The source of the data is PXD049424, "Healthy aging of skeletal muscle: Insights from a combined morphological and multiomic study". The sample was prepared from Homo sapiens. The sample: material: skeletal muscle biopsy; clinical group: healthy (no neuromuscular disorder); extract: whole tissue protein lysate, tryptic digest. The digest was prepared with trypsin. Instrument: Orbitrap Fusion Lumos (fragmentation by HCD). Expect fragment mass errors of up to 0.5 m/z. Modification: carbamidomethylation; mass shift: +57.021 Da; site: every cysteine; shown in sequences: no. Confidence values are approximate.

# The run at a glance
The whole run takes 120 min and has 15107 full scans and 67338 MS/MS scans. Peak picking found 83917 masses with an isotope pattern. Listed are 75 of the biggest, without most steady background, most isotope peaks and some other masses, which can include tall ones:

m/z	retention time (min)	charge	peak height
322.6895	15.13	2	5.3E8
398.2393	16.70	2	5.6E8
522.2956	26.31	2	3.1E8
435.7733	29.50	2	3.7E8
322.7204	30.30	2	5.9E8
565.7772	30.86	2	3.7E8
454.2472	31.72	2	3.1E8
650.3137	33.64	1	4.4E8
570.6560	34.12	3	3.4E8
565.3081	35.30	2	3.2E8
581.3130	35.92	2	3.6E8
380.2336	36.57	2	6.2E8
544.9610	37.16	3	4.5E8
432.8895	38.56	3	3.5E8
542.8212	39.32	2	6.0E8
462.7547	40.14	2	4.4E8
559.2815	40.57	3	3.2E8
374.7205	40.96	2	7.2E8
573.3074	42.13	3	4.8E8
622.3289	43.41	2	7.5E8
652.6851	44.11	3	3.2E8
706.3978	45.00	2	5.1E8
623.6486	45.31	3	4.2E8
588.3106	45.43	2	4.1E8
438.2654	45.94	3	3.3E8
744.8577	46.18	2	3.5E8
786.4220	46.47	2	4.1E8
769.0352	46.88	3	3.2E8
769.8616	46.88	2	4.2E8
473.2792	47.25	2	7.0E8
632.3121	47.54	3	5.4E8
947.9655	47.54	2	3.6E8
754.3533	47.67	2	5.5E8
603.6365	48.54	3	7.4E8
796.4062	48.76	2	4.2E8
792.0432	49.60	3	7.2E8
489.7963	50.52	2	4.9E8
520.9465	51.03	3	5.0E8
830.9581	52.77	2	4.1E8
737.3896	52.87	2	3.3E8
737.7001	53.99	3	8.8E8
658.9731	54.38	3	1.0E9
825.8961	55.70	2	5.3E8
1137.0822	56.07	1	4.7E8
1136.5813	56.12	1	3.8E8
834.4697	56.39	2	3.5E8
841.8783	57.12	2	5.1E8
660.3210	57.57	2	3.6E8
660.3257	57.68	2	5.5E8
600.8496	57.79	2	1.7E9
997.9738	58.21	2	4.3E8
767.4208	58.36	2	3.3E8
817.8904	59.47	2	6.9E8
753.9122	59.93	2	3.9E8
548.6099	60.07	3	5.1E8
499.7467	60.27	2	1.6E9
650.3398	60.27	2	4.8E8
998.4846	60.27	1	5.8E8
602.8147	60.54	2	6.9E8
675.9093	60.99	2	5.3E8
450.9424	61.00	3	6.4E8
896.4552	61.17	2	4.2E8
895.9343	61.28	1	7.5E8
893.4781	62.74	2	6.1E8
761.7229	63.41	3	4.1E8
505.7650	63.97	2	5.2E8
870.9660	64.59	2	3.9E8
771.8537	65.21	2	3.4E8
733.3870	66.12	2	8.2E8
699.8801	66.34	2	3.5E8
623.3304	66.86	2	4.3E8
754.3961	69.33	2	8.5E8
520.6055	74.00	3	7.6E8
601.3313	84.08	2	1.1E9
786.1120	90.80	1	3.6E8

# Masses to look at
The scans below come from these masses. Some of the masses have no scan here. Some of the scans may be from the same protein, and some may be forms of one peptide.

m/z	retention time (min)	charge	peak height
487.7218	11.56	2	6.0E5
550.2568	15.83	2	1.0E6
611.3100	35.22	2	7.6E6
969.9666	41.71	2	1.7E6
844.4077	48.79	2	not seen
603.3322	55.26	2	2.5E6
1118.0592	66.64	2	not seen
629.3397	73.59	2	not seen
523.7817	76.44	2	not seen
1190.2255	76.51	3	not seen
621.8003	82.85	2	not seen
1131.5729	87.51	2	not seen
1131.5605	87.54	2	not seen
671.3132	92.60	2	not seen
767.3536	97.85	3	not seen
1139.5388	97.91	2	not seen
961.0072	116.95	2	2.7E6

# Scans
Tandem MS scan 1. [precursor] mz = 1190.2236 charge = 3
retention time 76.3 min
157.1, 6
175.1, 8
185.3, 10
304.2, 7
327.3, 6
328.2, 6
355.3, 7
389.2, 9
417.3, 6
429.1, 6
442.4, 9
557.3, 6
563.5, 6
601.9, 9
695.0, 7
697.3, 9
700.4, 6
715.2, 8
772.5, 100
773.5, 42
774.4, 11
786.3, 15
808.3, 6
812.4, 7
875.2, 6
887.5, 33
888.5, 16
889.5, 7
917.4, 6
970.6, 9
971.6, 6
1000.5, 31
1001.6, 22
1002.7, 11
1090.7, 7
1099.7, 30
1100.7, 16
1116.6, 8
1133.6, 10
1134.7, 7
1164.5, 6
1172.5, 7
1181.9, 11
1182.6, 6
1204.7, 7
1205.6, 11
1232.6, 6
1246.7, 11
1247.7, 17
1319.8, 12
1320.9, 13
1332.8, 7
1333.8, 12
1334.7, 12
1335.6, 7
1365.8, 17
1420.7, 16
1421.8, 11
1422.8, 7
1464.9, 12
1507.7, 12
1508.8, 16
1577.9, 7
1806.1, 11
Ions assigned: none
Rank 1: no reliable match

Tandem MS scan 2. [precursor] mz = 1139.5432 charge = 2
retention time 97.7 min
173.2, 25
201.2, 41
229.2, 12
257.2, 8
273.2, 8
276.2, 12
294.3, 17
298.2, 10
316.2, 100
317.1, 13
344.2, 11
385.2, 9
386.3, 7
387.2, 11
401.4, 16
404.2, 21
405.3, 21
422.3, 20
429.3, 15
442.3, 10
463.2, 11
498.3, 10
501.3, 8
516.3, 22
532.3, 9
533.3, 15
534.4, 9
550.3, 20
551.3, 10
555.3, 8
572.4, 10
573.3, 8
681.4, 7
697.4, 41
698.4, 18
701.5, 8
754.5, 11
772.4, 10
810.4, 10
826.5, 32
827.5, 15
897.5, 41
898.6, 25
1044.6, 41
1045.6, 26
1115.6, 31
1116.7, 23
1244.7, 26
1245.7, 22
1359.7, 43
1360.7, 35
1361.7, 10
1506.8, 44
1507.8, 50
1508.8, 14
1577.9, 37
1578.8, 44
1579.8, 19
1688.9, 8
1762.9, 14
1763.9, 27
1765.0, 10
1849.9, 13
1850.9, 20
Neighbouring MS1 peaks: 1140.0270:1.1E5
Ions assigned:
294.3	y2
422.3	y3
550.3	y4
697.4	y5
826.5	y6
897.5	y7
1044.6	y8
1115.6	y9
1244.7	y10
1359.7	y11
1506.8	y12
1577.9	y13
1762.9	y15
1849.9	y16
201.2	b2
316.2	b3
429.3	b4
516.3	b5
573.3	b6
701.5	b7
772.4	b8
276.2	y2-H2O
405.3	y3-NH3
532.3	y4-H2O
533.3	y4-NH3
1688.9	y14-NH3
298.2	b3-H2O
498.3	b5-H2O
555.3	b6-H2O
754.5	b8-H2O
173.2	a2
401.4	a4
698.4	y5 M+1
827.5	y6 M+1
898.6	y7 M+1
1045.6	y8 M+1
1116.7	y9 M+1
1245.7	y10 M+1
1360.7	y11 M+1
1507.8	y12 M+1
1578.8	y13 M+1
Rank 1: SLDLSGQAFDEAFAEFQQFK
Certainty: near certain, 99%
Source protein: Myomesin-2 (MYOM2, P54296)

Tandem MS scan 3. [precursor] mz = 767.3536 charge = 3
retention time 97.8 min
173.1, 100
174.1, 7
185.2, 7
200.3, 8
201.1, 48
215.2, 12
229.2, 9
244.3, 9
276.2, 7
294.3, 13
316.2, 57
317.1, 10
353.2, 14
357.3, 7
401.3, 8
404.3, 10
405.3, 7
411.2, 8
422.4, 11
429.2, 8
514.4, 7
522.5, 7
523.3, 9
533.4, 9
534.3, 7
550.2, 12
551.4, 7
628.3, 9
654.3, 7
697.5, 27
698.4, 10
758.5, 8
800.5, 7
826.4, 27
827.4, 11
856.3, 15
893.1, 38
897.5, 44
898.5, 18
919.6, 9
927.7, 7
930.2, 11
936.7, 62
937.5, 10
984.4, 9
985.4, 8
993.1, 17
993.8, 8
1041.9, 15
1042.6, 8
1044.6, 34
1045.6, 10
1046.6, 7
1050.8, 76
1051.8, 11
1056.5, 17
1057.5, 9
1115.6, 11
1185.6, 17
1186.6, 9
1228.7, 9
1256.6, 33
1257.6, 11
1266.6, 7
Compared with scan 2, the neutral mass is about 21.97 Da heavier. The peaks in common include that scan's y2, y3, y4, y5, y6, y7, y8 and y9. Shifted by that mass: that scan's y10 to 1266.6.
Ions assigned:
294.3	y2
422.4	y3
550.2	y4
697.5	y5
826.4	y6
897.5	y7
1044.6	y8
1115.6	y9
1266.6	y10
800.5	y13 2+
893.1	y15 2+
936.7	y16 2+
993.1	y17 2+
1050.8	y18 2+
201.1	b2
316.2	b3
429.2	b4
215.2	b4 2+
919.6	b9
1185.6	b11
1256.6	b12
404.3	y3-H2O
533.4	y4-NH3
927.7	y16-H2O 2+
173.1	a2
401.3	a4
698.4	y5 M+1
827.4	y6 M+1
898.5	y7 M+1
1045.6	y8 M+1
1186.6	b11 M+1
1257.6	b12 M+1
Rank 1: SLDLSGQAFDEAFAEFQQFK and a sodium ion in place of a proton (+21.982 Da), position not fixed by the fragments
Certainty: very likely, 90%
Source protein: Myomesin-2 (MYOM2, P54296)

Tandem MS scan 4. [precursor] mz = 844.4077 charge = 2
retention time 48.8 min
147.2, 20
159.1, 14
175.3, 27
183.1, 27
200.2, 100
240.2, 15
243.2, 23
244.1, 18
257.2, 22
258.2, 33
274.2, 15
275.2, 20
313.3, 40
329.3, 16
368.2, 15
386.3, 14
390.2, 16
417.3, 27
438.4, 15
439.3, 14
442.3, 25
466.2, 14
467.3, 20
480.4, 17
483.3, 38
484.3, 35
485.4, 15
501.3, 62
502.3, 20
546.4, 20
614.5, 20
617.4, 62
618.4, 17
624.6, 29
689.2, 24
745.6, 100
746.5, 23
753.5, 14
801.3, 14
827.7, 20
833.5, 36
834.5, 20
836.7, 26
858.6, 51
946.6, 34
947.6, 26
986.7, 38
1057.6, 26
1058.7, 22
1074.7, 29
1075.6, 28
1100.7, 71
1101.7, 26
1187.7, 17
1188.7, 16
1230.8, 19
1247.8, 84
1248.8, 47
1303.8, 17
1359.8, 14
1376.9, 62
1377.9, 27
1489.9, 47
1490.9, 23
Ions assigned:
147.2	y1
480.4	y4
617.4	y5
833.5	y7
417.3	y7 2+
946.6	y8
1074.7	y9
1187.7	y10
258.2	b2
386.3	b3
501.3	b4
614.5	b5
1057.6	y9-NH3
240.2	b2-H2O
368.2	b3-H2O
483.3	b4-H2O
502.3	b4 M+1
618.4	y5 M+1
834.5	y7 M+1
947.6	y8 M+1
1058.7	y9-NH3 M+1
1188.7	y10 M+1
Rank 1: (fo)-NDQDIQLSEHFSVK
Certainty: likely, 80%
Source protein: Myomesin-2 (MYOM2, P54296), if the peptide is right

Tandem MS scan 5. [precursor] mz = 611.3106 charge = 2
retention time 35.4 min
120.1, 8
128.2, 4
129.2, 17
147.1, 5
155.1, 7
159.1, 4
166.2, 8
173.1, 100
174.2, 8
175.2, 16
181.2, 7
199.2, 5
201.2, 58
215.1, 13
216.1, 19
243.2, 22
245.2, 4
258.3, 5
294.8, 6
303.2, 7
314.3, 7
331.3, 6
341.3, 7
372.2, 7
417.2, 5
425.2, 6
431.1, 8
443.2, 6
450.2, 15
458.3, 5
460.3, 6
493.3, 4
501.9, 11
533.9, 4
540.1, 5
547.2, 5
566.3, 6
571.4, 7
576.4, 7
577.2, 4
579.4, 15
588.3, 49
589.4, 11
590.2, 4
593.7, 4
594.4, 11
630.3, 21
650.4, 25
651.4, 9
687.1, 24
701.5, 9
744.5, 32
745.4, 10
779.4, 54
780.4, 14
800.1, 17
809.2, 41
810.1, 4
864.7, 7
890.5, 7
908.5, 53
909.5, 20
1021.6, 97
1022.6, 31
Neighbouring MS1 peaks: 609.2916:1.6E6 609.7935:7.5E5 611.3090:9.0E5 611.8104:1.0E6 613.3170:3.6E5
Ions assigned:
175.2	y1
303.2	y2
450.2	y3
579.4	y4
650.4	y5
779.4	y6
908.5	y7
1021.6	y8
201.2	b2
314.3	b3
443.2	b4
890.5	y7-H2O
425.2	b4-H2O
173.1	a2
120.1	imm(F)
651.4	y5 M+1
780.4	y6 M+1
909.5	y7 M+1
1022.6	y8 M+1
Rank 1: TVLEEAEFQR
Certainty: near certain, 99%
Source protein: Myomesin-2 (MYOM2, P54296)

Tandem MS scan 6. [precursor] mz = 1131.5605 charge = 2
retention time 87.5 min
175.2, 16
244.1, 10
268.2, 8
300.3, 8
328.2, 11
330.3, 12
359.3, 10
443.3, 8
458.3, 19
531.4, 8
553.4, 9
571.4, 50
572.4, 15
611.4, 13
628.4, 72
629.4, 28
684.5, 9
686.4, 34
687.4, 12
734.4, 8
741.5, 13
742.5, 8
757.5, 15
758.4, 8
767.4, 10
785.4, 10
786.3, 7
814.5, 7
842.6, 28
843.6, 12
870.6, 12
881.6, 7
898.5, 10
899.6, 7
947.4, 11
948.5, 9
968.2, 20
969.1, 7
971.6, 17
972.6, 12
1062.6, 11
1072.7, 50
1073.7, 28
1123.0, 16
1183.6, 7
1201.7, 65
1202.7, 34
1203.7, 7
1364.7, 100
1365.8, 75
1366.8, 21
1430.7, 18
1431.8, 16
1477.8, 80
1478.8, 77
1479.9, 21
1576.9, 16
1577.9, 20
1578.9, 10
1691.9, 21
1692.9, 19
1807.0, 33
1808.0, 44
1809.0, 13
Ions assigned:
175.2	y1
531.4	y4
628.4	y5
741.5	y6
842.6	y7
971.6	y8
1072.7	y9
1201.7	y10
1364.7	y11
1477.8	y12
1576.9	y13
1691.9	y14
1807.0	y15
968.2	y16 2+
328.2	b2
571.4	b4
686.4	b5
785.4	b6
898.5	b7
611.4	y5-NH3
1183.6	y10-H2O
553.4	b4-H2O
767.4	b6-H2O
881.6	b7-NH3
300.3	a2
757.5	a6
870.6	a7
1123.0	precursor-H2O 2+
572.4	b4 M+1
629.4	y5 M+1
687.4	b5 M+1
742.5	y6 M+1
843.6	y7 M+1
899.6	b7 M+1
972.6	y8 M+1
1073.7	y9 M+1
1202.7	y10 M+1
1365.8	y11 M+1
1478.8	y12 M+1
1692.9	y14 M+1
1808.0	y15 M+1
Rank 1: (fo)-WLKDDVLYETETLPNLER
Certainty: very likely, 85%
Source protein: Myomesin-2 (MYOM2, P54296)

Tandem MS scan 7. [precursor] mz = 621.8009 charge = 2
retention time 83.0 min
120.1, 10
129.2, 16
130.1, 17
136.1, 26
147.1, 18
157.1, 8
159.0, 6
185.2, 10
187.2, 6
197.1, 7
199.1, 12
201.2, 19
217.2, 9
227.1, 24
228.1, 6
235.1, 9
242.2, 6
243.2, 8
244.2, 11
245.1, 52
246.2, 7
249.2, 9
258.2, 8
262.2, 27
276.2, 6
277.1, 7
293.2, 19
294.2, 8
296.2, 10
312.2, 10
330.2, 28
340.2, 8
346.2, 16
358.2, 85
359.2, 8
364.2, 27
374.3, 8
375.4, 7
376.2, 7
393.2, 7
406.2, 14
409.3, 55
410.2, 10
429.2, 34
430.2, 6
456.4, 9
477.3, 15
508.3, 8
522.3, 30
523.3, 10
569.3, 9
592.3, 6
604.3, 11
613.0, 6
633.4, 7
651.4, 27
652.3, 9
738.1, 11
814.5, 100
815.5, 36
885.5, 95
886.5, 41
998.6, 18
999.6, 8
Ions assigned:
147.1	y1
262.2	y2
409.3	y3
522.3	y4
651.4	y5
814.5	y6
885.5	y7
998.6	y8
245.1	b2
358.2	b3
429.2	b4
592.3	b5
129.2	y1-H2O
130.1	y1-NH3
244.2	y2-H2O
633.4	y5-H2O
227.1	b2-H2O
340.2	b3-H2O
217.2	a2
330.2	a3
613.0	precursor-H2O 2+
120.1	imm(F)
136.1	imm(Y)
359.2	b3 M+1
410.2	y3 M+1
430.2	b4 M+1
523.3	y4 M+1
652.3	y5 M+1
815.5	y6 M+1
886.5	y7 M+1
999.6	y8 M+1
Rank 1: (fo)-SELAYEIFDK
Certainty: likely, 80%
Lower-ranked matches: S(fo)ELAYEIFDK, long shot, 5%
The doubt is over which residue is modified.
Source protein: Myomesin-2 (MYOM2, P54296)

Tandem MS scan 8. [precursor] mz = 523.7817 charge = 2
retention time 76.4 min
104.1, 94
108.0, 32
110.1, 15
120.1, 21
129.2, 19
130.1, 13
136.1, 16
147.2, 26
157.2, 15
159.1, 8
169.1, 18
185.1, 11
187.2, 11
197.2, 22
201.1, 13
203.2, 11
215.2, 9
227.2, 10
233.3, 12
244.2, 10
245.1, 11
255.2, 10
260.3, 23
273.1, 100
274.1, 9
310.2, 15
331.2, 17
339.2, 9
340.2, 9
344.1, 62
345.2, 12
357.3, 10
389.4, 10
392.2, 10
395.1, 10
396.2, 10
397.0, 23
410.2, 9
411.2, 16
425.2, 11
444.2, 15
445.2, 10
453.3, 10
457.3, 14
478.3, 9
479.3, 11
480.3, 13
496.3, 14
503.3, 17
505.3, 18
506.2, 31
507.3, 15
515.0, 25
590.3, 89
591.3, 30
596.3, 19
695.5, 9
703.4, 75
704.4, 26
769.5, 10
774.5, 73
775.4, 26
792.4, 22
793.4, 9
Ions assigned:
147.2	y1
260.3	y2
503.3	y4
590.3	y5
703.4	y6
774.5	y7
453.3	y8 2+
273.1	b2
344.1	b3
457.3	b4
255.2	b2-H2O
245.1	a2
515.0	precursor-H2O 2+
104.1	imm(M)
591.3	y5 M+1
704.4	y6 M+1
775.4	y7 M+1
Rank 1: (fo)-LMALSNEIK
Certainty: very likely, 85%
Source protein: Myomesin-2 (MYOM2, P54296)

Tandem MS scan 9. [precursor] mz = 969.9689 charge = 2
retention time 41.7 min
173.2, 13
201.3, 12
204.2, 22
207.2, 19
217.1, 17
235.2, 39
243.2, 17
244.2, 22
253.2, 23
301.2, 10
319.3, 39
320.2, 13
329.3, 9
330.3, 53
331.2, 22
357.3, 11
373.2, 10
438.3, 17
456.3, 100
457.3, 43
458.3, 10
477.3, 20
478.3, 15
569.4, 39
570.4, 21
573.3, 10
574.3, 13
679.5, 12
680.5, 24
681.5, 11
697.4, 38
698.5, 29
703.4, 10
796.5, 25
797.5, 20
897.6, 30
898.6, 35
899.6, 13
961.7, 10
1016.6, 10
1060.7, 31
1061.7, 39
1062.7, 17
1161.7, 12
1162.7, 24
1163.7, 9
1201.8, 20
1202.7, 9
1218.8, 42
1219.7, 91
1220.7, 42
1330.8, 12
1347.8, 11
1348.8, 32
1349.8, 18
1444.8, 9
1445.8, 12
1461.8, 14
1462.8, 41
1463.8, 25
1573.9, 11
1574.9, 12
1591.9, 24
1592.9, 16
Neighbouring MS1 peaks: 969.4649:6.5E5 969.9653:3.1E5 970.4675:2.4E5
Ions assigned:
204.2	y2
319.3	y3
456.3	y4
569.4	y5
697.4	y6
796.5	y7
897.6	y8
1060.7	y9
1161.7	y10
1218.8	y11
1347.8	y12
1461.8	y13
235.2	b2
477.3	b4
301.2	y3-H2O
438.3	y4-H2O
679.5	y6-H2O
680.5	y6-NH3
1444.8	y13-NH3
1573.9	y14-NH3
217.1	b2-H2O
330.3	b3-H2O
573.3	b5-H2O
574.3	b5-NH3
703.4	b6-NH3
207.2	a2
1591.9	a14
681.5	y6-NH3 M+1
1574.9	y14-NH3 M+1
Rank 1: FSIENEGTYTVQIHDGK as its M+1 isotope
Certainty: likely, 75%
Lower-ranked matches: FSIENEGTYTVQ(deam)IHDGK, long shot, 10%
Source protein: Myomesin-2 (MYOM2, P54296)

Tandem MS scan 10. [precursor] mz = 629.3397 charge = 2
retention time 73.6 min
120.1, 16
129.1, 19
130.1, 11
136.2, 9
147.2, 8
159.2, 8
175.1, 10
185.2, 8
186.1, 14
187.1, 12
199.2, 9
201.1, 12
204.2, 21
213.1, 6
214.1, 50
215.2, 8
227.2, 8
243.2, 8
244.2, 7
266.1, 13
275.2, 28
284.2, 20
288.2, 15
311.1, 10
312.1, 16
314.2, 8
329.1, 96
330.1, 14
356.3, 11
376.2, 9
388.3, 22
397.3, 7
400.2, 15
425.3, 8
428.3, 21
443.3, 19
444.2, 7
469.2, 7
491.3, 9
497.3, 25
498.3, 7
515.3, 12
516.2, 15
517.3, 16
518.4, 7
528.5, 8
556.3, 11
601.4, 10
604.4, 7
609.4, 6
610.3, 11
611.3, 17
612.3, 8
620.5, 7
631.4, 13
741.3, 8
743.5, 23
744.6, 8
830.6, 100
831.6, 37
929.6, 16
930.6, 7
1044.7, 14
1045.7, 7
Ions assigned:
147.2	y1
204.2	y2
275.2	y3
388.3	y4
517.3	y5
743.5	y7
830.6	y8
929.6	y9
1044.7	y10
214.1	b2
329.1	b3
428.3	b4
515.3	b5
129.1	y1-H2O
311.1	b3-H2O
312.1	b3-NH3
497.3	b5-H2O
610.3	b6-H2O
611.3	b6-NH3
186.1	a2
400.2	a4
620.5	precursor-H2O 2+
518.4	y5 M+1
612.3	b6-NH3 M+1
744.6	y7 M+1
831.6	y8 M+1
930.6	y9 M+1
1045.7	y10 M+1
Rank 1: (fo)-GQDVSILEIAGK
Certainty: very likely, 85%
Source protein: Myomesin-2 (MYOM2, P54296)

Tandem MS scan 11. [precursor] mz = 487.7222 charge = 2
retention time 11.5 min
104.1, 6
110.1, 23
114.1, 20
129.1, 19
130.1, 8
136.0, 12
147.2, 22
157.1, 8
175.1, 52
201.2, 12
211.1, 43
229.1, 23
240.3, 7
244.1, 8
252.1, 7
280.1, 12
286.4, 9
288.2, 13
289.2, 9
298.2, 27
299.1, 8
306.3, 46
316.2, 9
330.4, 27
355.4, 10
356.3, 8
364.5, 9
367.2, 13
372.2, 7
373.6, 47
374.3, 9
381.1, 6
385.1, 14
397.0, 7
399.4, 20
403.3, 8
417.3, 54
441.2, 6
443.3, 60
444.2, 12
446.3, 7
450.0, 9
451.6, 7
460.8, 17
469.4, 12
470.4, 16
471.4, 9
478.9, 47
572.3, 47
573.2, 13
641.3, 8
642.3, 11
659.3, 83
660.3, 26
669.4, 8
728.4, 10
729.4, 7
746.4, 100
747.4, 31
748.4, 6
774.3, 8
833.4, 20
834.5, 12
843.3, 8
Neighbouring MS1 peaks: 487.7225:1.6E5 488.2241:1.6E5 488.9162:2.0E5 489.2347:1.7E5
Ions assigned: none
Rank 1: none found

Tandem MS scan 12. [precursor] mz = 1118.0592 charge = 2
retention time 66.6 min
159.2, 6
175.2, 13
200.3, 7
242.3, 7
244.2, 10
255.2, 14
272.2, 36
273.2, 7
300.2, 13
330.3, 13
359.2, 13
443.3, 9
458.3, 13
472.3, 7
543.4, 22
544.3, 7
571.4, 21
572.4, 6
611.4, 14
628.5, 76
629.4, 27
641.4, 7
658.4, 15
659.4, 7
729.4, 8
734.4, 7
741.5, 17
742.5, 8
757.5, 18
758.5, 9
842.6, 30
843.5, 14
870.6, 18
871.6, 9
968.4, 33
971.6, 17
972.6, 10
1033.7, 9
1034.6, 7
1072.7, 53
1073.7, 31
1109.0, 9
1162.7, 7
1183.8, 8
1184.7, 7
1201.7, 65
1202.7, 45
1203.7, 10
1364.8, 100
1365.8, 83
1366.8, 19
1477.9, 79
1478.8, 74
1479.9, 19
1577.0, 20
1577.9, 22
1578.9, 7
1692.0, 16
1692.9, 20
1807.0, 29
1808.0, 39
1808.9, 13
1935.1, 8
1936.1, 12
Ions assigned:
175.2	y1
628.5	y5
741.5	y6
842.6	y7
971.6	y8
1072.7	y9
1201.7	y10
1364.8	y11
1477.9	y12
1577.0	y13
1692.0	y14
1807.0	y15
1935.1	y16
968.4	y16 2+
300.2	b2
543.4	b4
658.4	b5
757.5	b6
870.6	b7
1033.7	b8
1162.7	b9
611.4	y5-NH3
1183.8	y10-H2O
641.4	b5-NH3
272.2	a2
729.4	a6
544.3	b4 M+1
629.4	y5 M+1
659.4	b5 M+1
742.5	y6 M+1
758.5	b6 M+1
843.5	y7 M+1
871.6	b7 M+1
972.6	y8 M+1
1034.6	b8 M+1
1073.7	y9 M+1
1202.7	y10 M+1
1365.8	y11 M+1
1478.8	y12 M+1
1577.9	y13 M+1
1692.9	y14 M+1
1808.0	y15 M+1
Rank 1: WLKDDVLYETETLPNLER as its M+1 isotope
Certainty: long shot, 25%
Lower-ranked matches: WLKDDVLYETETLPN(deam)LER, long shot, 5%
Either deamidation, or the instrument picked a heavier isotope.
Source protein: Myomesin-2 (MYOM2, P54296), if the peptide is right

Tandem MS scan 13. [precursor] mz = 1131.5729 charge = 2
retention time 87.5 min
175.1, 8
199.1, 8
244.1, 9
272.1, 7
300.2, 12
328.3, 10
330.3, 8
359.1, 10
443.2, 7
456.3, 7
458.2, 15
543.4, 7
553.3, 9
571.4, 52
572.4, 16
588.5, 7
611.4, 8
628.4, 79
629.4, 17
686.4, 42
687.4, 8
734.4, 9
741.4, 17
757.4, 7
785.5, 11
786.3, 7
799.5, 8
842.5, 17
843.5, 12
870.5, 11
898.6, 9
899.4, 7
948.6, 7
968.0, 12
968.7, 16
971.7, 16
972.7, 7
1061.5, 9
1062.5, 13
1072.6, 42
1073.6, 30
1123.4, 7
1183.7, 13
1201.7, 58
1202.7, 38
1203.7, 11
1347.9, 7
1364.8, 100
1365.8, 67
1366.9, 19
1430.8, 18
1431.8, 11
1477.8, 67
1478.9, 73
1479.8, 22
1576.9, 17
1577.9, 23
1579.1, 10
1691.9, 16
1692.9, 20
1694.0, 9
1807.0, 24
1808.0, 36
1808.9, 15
The same precursor as scan 6 and at about the same time. Shared peaks include that scan's y9, y10, y11, y12, y13, y14, y15 and y16 2+.
Ions assigned:
175.1	y1
628.4	y5
741.4	y6
842.5	y7
971.7	y8
1072.6	y9
1201.7	y10
1364.8	y11
1477.8	y12
1576.9	y13
1691.9	y14
1807.0	y15
968.0	y16 2+
328.3	b2
456.3	b3
571.4	b4
686.4	b5
785.5	b6
898.6	b7
1061.5	b8
611.4	y5-NH3
1183.7	y10-H2O
553.3	b4-H2O
300.2	a2
543.4	a4
757.4	a6
870.5	a7
572.4	b4 M+1
629.4	y5 M+1
687.4	b5 M+1
786.3	b6 M+1
972.7	y8 M+1
1073.6	y9 M+1
1202.7	y10 M+1
1365.8	y11 M+1
1478.9	y12 M+1
1692.9	y14 M+1
Rank 1: (fo)-WLKDDVLYETETLPNLER
Certainty: very likely, 85%
Source protein: Myomesin-2 (MYOM2, P54296)

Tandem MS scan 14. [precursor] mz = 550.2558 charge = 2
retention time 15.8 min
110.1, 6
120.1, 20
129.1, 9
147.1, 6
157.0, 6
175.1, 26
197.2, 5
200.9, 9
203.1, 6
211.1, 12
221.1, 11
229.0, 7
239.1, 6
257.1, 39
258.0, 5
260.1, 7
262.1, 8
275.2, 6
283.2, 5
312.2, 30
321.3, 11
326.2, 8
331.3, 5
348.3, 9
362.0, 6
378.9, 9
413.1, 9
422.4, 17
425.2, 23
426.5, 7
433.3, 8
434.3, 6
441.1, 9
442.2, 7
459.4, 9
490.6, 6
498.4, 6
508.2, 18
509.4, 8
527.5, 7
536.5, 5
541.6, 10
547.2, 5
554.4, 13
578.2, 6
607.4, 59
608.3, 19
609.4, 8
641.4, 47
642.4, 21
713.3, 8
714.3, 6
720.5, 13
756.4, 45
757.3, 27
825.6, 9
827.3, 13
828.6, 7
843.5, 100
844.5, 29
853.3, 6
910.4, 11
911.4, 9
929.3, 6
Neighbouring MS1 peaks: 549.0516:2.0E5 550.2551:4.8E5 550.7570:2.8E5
Ions assigned:
175.1	y1
312.2	y2
425.2	y3
554.4	y4
641.4	y5
321.3	y5 2+
756.4	y6
378.9	y6 2+
843.5	y7
422.4	y7 2+
257.1	b2
157.0	y1-H2O
239.1	b2-H2O
326.2	b3-H2O
441.1	b4-H2O
110.1	imm(H)
642.4	y5 M+1
757.3	y6 M+1
844.5	y7 M+1
Rank 1: (fo)-EVSDSEIHR
Certainty: likely, 70%
Source protein: Myomesin-2 (MYOM2, P54296), if the peptide is right

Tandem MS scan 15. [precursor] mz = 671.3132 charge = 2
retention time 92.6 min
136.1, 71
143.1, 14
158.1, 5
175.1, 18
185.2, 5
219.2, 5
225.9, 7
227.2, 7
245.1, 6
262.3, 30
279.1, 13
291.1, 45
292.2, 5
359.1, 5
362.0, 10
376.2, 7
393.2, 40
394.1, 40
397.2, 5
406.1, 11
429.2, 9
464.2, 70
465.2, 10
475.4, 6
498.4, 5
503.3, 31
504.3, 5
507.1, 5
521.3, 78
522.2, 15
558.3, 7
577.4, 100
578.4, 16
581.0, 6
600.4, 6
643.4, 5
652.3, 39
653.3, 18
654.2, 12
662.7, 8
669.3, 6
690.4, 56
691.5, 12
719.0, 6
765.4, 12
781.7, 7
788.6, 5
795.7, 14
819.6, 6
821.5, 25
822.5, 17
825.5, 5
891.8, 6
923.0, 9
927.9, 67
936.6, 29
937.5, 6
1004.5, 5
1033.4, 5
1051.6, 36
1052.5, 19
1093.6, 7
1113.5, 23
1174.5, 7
Ions assigned:
175.1	y1
262.3	y2
393.2	y3
464.2	y4
577.4	y5
690.4	y6
821.5	y7
936.6	y8
1051.6	y9
291.1	b2
406.1	b3
521.3	b4
652.3	b5
765.4	b6
158.1	y1-NH3
245.1	y2-NH3
376.2	y3-NH3
503.3	b4-H2O
136.1	imm(Y)
465.2	y4 M+1
504.3	b4-H2O M+1
522.2	b4 M+1
578.4	y5 M+1
653.3	b5 M+1
691.5	y6 M+1
937.5	y8 M+1
1052.5	y9 M+1
Rank 1: (fo)-VYDDMILAMSR
Certainty: very likely, 85%
Source protein: Myomesin-2 (MYOM2, P54296)

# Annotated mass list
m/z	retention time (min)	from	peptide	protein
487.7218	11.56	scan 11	no label	-
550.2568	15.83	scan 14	(fo)-EVSDSEIHR (uncertain)	MYOM2, if the peptide is right
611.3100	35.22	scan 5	TVLEEAEFQR	MYOM2
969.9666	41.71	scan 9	FSIENEGTYTVQIHDGK as its M+1 isotope (modification uncertain)	MYOM2
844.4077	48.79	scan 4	(fo)-NDQDIQLSEHFSVK (uncertain)	MYOM2, if the peptide is right
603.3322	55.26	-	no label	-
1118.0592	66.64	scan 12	WLKDDVLYETETLPNLER as its M+1 isotope (only a guess)	MYOM2, if the peptide is right
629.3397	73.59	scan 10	(fo)-GQDVSILEIAGK	MYOM2
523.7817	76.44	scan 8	(fo)-LMALSNEIK	MYOM2
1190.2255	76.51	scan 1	no label	-
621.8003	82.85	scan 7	(fo)-SELAYEIFDK (site uncertain)	MYOM2
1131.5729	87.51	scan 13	(fo)-WLKDDVLYETETLPNLER	MYOM2
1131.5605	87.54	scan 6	(fo)-WLKDDVLYETETLPNLER	MYOM2
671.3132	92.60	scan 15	(fo)-VYDDMILAMSR	MYOM2
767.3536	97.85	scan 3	SLDLSGQAFDEAFAEFQQFK and a sodium ion in place of a proton (+21.982 Da), position not fixed by the fragments	MYOM2
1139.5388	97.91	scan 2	SLDLSGQAFDEAFAEFQQFK	MYOM2
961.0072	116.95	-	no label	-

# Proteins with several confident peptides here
- Scans 2, 3, 5, 6, 7, 8, 9, 10, 13 and 15: 8 peptides of Myomesin-2 (MYOM2, P54296). These scans cover residues 1004-1012, 1020-1029, 1080-1096, 1112-1121, 1163-1180, 1207-1229 and 1315-1334 of its 1465 residues. Scans 4, 12 and 14 may belong here too.